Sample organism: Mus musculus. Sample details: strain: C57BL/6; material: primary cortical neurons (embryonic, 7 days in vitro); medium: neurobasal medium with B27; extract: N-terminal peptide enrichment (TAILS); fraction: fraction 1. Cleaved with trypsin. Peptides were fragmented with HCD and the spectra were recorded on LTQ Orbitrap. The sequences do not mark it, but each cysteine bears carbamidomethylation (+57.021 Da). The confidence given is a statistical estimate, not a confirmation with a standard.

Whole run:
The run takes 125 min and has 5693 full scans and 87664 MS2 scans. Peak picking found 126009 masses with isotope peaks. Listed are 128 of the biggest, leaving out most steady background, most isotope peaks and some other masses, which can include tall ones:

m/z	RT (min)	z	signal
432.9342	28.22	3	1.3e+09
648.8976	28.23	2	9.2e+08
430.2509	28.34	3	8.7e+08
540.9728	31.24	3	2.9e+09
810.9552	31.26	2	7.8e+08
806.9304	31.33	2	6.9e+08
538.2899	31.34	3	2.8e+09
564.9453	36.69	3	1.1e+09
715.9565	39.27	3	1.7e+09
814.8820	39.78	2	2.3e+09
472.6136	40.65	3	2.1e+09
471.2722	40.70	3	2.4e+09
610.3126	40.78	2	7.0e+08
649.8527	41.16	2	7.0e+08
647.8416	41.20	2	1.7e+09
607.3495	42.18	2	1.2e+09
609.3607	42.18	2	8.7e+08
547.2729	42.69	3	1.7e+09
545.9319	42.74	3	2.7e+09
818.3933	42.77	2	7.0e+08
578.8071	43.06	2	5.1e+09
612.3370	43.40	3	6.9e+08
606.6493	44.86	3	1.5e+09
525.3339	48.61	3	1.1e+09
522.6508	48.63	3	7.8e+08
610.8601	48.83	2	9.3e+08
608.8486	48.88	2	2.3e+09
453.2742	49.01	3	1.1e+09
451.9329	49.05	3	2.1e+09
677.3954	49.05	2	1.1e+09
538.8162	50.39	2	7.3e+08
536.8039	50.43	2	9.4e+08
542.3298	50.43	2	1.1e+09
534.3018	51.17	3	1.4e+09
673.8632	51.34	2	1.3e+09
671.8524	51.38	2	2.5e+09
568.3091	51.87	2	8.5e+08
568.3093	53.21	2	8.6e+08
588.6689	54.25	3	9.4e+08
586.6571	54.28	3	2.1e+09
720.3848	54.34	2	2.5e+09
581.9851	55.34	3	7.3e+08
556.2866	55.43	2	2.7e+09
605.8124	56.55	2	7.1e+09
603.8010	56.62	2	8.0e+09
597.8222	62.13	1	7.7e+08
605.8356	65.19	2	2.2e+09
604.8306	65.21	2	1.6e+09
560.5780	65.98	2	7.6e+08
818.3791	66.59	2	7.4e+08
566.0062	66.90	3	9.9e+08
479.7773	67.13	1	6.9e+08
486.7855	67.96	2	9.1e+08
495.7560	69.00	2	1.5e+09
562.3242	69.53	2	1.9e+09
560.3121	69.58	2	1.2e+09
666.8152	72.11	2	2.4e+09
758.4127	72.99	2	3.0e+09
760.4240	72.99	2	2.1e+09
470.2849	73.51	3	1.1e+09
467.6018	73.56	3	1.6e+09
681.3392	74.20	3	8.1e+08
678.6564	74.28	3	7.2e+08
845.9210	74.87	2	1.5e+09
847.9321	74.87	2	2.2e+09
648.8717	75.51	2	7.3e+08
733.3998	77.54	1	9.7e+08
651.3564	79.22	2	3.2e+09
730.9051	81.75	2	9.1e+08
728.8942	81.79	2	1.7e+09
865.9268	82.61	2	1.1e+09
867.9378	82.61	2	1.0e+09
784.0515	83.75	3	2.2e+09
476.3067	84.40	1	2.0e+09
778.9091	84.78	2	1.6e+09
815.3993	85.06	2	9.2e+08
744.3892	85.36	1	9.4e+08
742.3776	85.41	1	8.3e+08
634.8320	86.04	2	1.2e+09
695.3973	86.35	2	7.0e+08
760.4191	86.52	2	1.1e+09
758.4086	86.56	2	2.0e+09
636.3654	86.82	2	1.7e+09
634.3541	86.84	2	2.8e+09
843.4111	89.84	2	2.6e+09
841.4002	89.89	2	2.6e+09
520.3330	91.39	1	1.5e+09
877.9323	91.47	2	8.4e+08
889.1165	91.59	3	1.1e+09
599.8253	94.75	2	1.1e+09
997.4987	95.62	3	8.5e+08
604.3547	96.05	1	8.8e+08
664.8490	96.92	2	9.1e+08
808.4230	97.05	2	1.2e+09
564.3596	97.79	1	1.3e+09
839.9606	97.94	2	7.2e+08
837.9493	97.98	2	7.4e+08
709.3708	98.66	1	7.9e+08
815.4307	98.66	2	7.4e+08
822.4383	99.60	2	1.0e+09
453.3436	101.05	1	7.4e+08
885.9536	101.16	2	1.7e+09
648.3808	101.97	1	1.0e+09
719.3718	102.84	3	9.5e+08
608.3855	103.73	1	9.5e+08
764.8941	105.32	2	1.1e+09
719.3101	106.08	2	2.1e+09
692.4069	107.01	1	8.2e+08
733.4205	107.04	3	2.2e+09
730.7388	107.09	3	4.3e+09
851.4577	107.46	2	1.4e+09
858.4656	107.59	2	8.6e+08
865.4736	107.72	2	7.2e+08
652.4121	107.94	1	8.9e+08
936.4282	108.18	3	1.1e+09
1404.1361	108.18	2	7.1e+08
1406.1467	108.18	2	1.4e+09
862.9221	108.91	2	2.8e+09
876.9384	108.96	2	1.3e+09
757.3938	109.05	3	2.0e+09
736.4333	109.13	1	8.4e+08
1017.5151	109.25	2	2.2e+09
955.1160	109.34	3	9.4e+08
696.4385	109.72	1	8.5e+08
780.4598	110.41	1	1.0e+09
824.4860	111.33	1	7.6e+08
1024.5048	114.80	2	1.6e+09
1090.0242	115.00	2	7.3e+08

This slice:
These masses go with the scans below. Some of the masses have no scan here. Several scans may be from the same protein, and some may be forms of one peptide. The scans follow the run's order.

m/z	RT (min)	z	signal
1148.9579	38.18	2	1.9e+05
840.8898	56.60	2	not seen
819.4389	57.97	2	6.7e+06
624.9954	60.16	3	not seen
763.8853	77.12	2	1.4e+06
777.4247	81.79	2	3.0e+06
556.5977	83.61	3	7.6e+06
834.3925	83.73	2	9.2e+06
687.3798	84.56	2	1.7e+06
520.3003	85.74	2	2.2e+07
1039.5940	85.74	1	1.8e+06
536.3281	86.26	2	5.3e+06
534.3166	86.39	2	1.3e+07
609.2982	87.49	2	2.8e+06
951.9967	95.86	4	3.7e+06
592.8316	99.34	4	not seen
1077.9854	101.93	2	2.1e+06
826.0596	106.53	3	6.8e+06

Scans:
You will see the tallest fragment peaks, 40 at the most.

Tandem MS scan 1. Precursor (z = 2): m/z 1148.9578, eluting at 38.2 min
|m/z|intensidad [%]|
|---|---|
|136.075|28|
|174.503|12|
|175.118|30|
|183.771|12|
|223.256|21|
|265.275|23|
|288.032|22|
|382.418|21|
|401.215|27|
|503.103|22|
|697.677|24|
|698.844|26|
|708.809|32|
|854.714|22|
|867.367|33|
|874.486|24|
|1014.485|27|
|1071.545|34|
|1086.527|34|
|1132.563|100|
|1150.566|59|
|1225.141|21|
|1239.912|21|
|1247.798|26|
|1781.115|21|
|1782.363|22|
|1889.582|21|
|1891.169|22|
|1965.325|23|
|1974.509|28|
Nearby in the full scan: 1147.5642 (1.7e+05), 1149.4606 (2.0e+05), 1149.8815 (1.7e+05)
Peptide candidates: unidentified

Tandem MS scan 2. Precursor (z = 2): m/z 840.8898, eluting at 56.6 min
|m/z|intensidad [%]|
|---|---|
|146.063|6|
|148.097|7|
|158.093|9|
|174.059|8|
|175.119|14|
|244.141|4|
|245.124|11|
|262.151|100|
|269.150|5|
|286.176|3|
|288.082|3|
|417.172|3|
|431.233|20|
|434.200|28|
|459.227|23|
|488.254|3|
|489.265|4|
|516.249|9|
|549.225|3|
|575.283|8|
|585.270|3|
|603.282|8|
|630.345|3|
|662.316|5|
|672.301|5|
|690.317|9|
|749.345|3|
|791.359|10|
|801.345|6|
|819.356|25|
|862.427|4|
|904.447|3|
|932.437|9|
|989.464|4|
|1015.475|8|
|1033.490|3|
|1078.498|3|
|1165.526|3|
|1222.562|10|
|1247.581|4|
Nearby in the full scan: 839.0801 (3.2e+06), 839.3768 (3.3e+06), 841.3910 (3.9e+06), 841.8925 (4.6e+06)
Peptide candidates: unassigned

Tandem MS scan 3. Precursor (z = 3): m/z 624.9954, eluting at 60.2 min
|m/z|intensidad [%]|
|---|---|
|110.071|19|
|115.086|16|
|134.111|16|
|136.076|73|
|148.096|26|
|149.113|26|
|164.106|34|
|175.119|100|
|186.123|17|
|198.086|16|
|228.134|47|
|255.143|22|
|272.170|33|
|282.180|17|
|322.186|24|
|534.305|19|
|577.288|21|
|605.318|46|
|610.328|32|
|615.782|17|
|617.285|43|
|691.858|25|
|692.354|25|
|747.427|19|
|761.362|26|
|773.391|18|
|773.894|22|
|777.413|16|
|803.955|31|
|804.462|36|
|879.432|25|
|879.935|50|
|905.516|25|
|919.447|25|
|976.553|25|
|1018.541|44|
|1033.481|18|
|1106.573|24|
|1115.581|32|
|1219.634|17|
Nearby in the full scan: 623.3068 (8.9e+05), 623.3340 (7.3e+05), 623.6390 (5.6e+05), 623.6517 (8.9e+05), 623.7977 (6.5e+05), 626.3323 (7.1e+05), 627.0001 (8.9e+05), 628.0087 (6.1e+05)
Peptide candidates:
  (me2)-ISVYYNEATGGK(me2)YVPR (prob. 90%)
Annotation:
175.119	y1
272.170	y2
186.123	y3++
534.305	y4
804.462	y7
905.516	y8
976.553	y9
1219.634	y11
610.328	y11++
691.858	y12++
773.391	y13++
255.143	y2-NH3
879.432	b7-H2O
136.076	imm Y
692.354	y12++ 13C
773.894	y13++ 13C

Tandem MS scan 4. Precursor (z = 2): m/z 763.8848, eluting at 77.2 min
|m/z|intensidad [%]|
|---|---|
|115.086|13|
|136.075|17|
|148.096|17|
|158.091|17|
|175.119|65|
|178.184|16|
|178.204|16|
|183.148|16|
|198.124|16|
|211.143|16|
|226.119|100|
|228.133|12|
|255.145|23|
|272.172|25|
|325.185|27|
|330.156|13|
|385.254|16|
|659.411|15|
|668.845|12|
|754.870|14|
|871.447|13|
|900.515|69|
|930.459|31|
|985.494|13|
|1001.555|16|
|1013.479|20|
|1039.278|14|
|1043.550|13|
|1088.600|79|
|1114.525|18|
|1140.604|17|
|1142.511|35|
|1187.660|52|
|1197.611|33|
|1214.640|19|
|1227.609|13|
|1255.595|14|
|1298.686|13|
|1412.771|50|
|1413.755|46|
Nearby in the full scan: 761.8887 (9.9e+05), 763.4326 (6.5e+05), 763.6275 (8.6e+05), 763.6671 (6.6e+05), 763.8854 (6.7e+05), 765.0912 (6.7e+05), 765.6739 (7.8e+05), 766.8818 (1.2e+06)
Peptide candidates:
  (ac)-MRGPLGTEEELPR (prob. 99%)
Annotation:
175.119	y1
272.172	y2
385.254	y3
930.459	y8
1043.550	y9
1140.604	y10
1197.611	y11
330.156	b2
1013.479	b9
1142.511	b10
1255.595	b11
158.091	y1-NH3
255.145	y2-NH3
668.845	y12-NH3++
1114.525	a10
1227.609	a11
754.870	prec-H2O++
325.185	internal GPLG

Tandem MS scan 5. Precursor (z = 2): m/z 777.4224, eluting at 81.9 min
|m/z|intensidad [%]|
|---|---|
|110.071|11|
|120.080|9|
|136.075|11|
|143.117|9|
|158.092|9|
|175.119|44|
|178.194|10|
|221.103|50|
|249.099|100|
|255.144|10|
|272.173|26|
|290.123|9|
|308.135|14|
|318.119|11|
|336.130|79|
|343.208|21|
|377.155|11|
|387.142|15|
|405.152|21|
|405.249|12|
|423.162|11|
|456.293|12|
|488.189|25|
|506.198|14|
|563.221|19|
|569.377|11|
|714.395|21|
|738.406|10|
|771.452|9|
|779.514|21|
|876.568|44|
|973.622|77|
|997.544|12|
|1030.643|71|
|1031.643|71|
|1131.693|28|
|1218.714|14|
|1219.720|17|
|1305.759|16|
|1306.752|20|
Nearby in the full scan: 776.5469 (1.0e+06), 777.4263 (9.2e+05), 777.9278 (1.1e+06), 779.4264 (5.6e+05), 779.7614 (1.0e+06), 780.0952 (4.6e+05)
Peptide candidates:
  (pyro)-QHSSTGPPPLLLAPR (prob. 99%)
Annotation:
175.119	y1
272.173	y2
343.208	y3
456.293	y4
569.377	y5
779.514	y7
876.568	y8
973.622	y9
1030.643	y10
1131.693	y11
1218.714	y12
1305.759	y13
249.099	b2
336.130	b3
423.162	b4
158.092	y1-NH3
255.144	y2-NH3
318.119	b3-H2O
405.152	b4-H2O
506.198	b5-H2O
563.221	b6-H2O
221.103	a2
308.135	a3
405.249	internal PPPL
110.071	imm H
1031.643	y10 13C
1219.720	y12 13C
1306.752	y13 13C

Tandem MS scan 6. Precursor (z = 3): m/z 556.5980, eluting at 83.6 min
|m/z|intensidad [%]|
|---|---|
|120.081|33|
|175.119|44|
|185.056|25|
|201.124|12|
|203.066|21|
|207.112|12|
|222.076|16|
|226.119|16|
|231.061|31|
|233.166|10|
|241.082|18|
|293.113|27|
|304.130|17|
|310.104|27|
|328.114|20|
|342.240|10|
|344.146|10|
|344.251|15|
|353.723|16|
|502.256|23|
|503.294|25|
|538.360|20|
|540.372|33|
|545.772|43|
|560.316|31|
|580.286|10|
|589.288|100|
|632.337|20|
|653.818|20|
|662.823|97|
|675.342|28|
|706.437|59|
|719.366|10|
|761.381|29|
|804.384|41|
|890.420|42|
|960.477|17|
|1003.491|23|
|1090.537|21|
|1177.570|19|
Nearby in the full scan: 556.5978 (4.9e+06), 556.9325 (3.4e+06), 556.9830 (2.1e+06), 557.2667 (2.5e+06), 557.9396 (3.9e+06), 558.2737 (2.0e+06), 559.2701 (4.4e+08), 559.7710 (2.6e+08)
Peptide candidates:
  DDIFSSLEEEGK(me2)DR (prob. 85%)
Annotation:
175.119	y1
503.294	y4
632.337	y5
761.381	y6
890.420	y7
502.256	y8++
1090.537	y9
545.772	y9++
1177.570	y10
589.288	y10++
662.823	y11++
719.366	y12++
231.061	b2
344.146	b3
580.286	y10-H2O++
653.818	y11-H2O++
203.066	a2
201.124	internal SL
120.081	imm F

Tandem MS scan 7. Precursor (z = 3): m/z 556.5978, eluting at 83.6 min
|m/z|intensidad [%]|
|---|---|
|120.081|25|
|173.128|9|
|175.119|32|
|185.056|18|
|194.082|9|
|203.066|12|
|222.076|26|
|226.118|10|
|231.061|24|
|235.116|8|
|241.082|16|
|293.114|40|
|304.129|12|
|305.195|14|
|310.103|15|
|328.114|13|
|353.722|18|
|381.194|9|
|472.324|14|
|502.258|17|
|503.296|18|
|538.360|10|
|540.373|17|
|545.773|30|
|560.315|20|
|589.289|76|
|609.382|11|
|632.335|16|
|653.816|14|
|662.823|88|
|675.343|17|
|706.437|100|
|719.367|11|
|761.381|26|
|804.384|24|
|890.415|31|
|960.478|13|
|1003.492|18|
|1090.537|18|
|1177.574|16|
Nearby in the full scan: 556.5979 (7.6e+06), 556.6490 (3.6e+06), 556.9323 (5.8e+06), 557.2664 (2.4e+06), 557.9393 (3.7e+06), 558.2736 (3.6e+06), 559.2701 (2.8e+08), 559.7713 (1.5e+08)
Same precursor as scan 6 and at about the same time. Recurring here: scan 6's y7, y8++, y9, y9++, y10, y10++, y11++ and y12++.
Peptide candidates:
  DDIFSSLEEEGK(me2)DR (prob. 85%)
Annotation:
175.119	y1
503.296	y4
632.335	y5
761.381	y6
381.194	y6++
890.415	y7
502.258	y8++
1090.537	y9
545.773	y9++
1177.574	y10
589.289	y10++
662.823	y11++
719.367	y12++
231.061	b2
653.816	y11-H2O++
203.066	a2
120.081	imm F

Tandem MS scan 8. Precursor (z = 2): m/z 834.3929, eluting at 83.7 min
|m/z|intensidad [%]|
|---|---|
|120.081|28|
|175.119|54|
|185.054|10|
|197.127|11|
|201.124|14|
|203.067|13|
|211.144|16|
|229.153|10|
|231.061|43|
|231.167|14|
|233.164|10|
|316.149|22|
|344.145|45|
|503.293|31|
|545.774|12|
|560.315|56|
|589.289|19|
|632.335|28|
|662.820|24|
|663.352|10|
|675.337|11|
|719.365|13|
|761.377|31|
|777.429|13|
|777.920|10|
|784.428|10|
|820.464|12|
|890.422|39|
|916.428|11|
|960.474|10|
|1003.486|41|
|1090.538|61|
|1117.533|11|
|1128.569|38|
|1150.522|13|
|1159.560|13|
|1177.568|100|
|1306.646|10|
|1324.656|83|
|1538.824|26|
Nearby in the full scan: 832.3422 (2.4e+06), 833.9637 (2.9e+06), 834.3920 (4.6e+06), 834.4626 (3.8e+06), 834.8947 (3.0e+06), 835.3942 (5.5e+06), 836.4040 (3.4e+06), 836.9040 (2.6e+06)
Same neutral mass as scan 7, at another charge and at about the same time. Recurring here: that scan's y6, y7, y9, y9++, y10, y10++, y11++ and y12++.
Peptide candidates:
  DDIFSSLEEEGK(me2)DR (prob. 85%)
Annotation:
175.119	y1
503.293	y4
632.335	y5
761.377	y6
890.422	y7
1090.538	y9
545.774	y9++
1177.568	y10
589.289	y10++
662.820	y11++
719.365	y12++
231.061	b2
344.145	b3
1159.560	y10-H2O
203.067	a2
316.149	a3
201.124	internal SL
120.081	imm F

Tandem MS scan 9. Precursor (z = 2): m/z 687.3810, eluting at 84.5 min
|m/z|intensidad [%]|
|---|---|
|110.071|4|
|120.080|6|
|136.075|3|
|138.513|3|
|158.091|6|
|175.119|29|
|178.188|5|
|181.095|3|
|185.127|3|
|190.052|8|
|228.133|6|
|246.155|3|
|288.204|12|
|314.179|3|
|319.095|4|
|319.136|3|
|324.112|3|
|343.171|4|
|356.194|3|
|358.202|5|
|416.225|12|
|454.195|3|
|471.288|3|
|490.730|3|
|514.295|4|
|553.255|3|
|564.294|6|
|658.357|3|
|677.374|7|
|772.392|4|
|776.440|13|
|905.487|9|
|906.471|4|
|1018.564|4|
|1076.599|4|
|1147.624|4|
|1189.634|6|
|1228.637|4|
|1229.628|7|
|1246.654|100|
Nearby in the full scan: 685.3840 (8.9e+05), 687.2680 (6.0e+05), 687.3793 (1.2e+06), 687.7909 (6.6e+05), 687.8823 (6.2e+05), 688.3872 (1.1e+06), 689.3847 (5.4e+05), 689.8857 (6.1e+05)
Peptide candidates:
  (me2)-VGGNIEVLGFNAR (prob. 90%)
Annotation:
175.119	y1
246.155	y2
564.294	y5
677.374	y6
776.440	y7
905.487	y8
1018.564	y9
1189.634	y11
1246.654	y12
185.127	b2
356.194	b4
158.091	y1-NH3
343.171	y3-NH3
1228.637	y12-H2O
1229.628	y12-NH3
228.133	internal NI
120.080	imm F

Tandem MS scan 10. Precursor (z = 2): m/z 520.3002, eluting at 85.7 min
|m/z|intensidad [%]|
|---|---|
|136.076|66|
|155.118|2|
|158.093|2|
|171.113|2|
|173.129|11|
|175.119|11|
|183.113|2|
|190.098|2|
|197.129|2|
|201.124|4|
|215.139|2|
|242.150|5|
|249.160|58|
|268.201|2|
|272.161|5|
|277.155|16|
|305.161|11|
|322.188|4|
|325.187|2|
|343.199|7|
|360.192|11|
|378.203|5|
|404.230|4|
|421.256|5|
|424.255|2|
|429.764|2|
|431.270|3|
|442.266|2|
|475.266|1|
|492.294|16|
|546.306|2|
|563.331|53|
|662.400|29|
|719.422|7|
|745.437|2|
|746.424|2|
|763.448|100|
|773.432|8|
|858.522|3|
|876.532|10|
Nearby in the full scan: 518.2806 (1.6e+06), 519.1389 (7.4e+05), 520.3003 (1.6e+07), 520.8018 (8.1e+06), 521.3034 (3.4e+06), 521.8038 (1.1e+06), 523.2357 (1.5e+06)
Peptide candidates:
  YLTVAAVFR (prob. 99%)
Annotation:
175.119	y1
322.188	y2
421.256	y3
492.294	y4
563.331	y5
662.400	y6
763.448	y7
876.532	y8
277.155	b2
378.203	b3
158.093	y1-NH3
305.161	y2-NH3
404.230	y3-NH3
475.266	y4-NH3
546.306	y5-NH3
745.437	y7-H2O
746.424	y7-NH3
858.522	y8-H2O
429.764	y8-H2O++
360.192	b3-H2O
249.160	a2
171.113	internal VA
173.129	internal TV-CO
183.113	internal TV-H2O
197.129	internal LT-H2O
201.124	internal TV
215.139	internal LT
242.150	internal VAA
272.161	internal TVA
343.199	internal TVAA
136.076	imm Y

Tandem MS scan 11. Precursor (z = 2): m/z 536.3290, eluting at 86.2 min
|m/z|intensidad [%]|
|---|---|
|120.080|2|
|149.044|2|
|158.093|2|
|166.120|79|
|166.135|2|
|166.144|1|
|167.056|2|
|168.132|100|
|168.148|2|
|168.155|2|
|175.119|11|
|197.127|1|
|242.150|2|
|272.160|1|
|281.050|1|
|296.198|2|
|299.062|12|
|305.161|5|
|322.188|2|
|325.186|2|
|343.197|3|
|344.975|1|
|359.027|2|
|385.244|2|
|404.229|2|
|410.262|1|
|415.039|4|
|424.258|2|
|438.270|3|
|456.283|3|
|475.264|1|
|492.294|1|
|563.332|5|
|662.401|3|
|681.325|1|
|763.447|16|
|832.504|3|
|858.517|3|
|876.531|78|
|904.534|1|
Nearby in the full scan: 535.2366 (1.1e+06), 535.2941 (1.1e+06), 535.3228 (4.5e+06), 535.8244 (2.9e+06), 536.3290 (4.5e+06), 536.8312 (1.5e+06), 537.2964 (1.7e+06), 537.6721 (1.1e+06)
Against scan 10, this peptide measures about 32.06 Da heavier. Recurring here: scan 10's y1, y2, y4, y5, y6, y7 and y8. Shifted by that mass: that scan's b3 to 410.262.
Peptide candidates:
  (me2+4)-YLTVAAVFR (prob. 90%)
Annotation:
175.119	y1
322.188	y2
492.294	y4
563.332	y5
662.401	y6
763.447	y7
876.531	y8
410.262	b3
158.093	y1-NH3
305.161	y2-NH3
404.229	y3-NH3
475.264	y4-NH3
858.517	y8-H2O
168.132	a1
242.150	internal VAA
272.160	internal TVA
343.197	internal TVAA
385.244	internal LTVA
120.080	imm F

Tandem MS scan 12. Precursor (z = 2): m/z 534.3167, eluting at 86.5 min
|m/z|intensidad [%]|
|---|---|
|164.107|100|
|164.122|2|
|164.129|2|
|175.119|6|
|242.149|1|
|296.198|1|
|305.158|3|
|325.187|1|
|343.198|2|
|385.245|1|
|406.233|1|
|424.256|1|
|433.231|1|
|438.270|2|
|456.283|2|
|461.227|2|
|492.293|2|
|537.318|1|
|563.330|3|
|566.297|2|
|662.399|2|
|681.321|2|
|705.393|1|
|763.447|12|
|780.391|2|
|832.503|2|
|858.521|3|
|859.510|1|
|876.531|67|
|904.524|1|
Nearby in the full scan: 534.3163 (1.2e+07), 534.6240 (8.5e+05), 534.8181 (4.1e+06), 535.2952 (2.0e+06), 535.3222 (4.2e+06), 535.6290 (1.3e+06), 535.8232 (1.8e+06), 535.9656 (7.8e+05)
Compared with scan 10, this peptide measures about 28.03 Da heavier. Recurring here: scan 10's y1, y4, y5, y6, y7 and y8. Shifted by that mass: scan 10's b3 to 406.233.
Peptide candidates:
  (me2)-YLTVAAVFR (prob. 90%)
Annotation:
175.119	y1
492.293	y4
563.330	y5
662.399	y6
763.447	y7
876.531	y8
406.233	b3
305.158	y2-NH3
858.521	y8-H2O
859.510	y8-NH3
164.107	a1
242.149	internal VAA
343.198	internal TVAA
385.245	internal LTVA

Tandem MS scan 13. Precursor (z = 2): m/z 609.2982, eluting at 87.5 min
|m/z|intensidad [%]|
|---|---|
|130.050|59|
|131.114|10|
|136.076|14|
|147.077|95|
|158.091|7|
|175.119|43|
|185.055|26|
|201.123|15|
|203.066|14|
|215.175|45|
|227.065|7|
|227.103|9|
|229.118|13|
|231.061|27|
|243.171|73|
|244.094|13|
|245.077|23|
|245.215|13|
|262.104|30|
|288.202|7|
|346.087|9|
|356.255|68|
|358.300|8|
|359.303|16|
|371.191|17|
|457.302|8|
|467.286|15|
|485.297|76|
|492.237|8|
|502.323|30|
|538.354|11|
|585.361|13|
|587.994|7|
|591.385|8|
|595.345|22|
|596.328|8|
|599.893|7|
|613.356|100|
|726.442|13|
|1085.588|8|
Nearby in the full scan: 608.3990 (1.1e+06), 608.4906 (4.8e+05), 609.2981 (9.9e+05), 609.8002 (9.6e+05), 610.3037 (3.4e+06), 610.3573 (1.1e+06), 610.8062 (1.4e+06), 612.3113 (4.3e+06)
Peptide candidates:
  (me2)-TLLEQLDDDQ (prob. 90%)
Annotation:
147.077	y1
262.104	y2
243.171	b2
356.255	b3
485.297	b4
613.356	b5
726.442	b6
130.050	y1-NH3
244.094	y2-H2O
245.077	y2-NH3
467.286	b4-H2O
595.345	b5-H2O
596.328	b5-NH3
215.175	a2
457.302	a4
585.361	a5
201.123	internal LD-CO
203.066	internal DD-CO
229.118	internal LD
231.061	internal DD
346.087	internal DDD
371.191	internal LEQ

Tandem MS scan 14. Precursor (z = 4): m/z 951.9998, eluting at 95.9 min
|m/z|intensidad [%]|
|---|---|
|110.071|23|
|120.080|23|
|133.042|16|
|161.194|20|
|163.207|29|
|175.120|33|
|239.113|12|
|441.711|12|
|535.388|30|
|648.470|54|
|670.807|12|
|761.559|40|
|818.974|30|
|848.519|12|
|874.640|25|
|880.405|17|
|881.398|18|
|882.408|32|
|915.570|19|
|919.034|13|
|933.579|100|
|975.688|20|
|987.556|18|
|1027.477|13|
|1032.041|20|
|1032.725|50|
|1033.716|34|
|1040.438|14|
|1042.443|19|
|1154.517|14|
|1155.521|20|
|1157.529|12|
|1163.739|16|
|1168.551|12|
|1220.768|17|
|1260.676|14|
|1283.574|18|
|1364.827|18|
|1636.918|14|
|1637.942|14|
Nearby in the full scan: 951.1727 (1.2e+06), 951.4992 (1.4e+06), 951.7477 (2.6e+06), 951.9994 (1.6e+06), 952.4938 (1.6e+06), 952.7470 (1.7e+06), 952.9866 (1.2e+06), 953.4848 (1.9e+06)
Peptide candidates:
  (me2+4)-K(me2+4)EAESCDCLQGFQLTHSLGGGTGSGMGTLLISK(me2+4)IR (prob. 40%)
Annotation:
175.120	y1
535.388	y4
648.470	y5
761.559	y6
874.640	y7
975.688	y8
1032.725	y9
1163.739	y10
1220.768	y11
1364.827	y13
1636.918	y17
818.974	y17++
919.034	y19++
987.556	y20++
1260.676	y25++
1157.529	b9
239.113	internal TH
110.071	imm H
120.080	imm F
133.042	imm C(cam)

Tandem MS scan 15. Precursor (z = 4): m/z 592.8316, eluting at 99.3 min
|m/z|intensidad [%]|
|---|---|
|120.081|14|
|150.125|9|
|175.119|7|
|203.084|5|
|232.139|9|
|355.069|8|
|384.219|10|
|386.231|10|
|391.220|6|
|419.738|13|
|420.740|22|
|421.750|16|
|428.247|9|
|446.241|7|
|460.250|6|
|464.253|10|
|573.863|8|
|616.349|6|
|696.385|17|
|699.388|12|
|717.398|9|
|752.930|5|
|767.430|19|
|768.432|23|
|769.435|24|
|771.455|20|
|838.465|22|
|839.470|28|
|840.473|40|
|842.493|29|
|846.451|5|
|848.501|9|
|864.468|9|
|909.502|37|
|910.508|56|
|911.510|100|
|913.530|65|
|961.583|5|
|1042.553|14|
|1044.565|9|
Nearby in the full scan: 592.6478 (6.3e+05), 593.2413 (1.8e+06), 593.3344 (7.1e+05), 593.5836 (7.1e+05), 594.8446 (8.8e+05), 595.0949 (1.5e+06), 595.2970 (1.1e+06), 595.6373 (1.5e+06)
Peptide candidates:
  GLKM(ox)AVTFIGNSTAIQELFK(me2)R (prob. 35%)
Annotation:
175.119	y1
848.501	y6
961.583	y7
696.385	y12++
752.930	y13++
446.241	b4
616.349	b6
717.398	b7
864.468	b8
699.388	b7-H2O
846.451	b8-H2O
120.081	imm F

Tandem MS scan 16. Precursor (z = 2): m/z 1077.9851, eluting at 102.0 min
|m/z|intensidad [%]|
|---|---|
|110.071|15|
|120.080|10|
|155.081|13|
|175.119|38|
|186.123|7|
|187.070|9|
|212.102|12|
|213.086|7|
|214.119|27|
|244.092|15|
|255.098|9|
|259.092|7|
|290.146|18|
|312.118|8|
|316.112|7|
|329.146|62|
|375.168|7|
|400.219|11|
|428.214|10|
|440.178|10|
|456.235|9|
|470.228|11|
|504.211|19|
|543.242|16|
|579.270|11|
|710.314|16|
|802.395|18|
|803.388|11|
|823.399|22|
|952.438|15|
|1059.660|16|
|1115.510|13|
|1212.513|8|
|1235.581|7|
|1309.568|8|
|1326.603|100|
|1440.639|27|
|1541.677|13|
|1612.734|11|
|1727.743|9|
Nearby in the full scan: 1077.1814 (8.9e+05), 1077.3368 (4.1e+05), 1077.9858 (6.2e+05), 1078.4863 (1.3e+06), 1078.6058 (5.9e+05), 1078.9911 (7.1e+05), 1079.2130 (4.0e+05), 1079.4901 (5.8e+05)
Peptide candidates: none found

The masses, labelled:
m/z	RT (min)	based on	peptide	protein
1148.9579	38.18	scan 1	unknown	-
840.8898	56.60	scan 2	unknown	-
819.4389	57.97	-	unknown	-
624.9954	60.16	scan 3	(me2)-ISVYYNEATGGK(me2)YVPR	Tubb5
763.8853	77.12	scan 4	(ac)-MRGPLGTEEELPR	Chd5
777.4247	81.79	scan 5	(pyro)-QHSSTGPPPLLLAPR	Gatad2a
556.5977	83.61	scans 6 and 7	DDIFSSLEEEGK(me2)DR	Emd
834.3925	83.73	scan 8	DDIFSSLEEEGK(me2)DR	Emd
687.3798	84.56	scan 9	(me2)-VGGNIEVLGFNAR	Chd5 (or a close relative)
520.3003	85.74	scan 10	YLTVAAVFR	Tubb5 (or a close relative)
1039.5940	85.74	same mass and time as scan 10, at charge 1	YLTVAAVFR	Tubb5 (or a close relative)
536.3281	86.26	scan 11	(me2+4)-YLTVAAVFR	Tubb5 (or a close relative)
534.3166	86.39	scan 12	(me2)-YLTVAAVFR	Tubb5 (or a close relative)
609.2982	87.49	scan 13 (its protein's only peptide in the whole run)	(me2)-TLLEQLDDDQ	Prpf40a (rests on one peptide)
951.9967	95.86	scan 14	(me2+4)-K(me2+4)EAESCDCLQGFQLTHSLGGGTGSGMGTLLISK(me2+4)IR (only a guess)	Tubb5 (or a close relative), if the peptide is right
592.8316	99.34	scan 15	GLKM(ox)AVTFIGNSTAIQELFK(me2)R (only a guess)	Tubb5, if the peptide is right
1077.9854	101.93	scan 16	unknown	-
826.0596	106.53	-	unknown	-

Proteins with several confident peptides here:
- Scans 3, 10, 11 and 12: 2 peptides of Tubulin beta-5 chain (Tubb5, P99024). These scans cover residues 47-62 and 310-318 of its 444 residues. 1 of the peptides could also come from a close relative. Scans 14 and 15 may belong here too.
- Scans 4 and 9: 2 peptides of Chromodomain-helicase-DNA-binding protein 5 (Chd5, A2A8L1). These scans cover residues 1-13 and 1417-1429 of its 1946 residues. 1 of the peptides could also come from a close relative.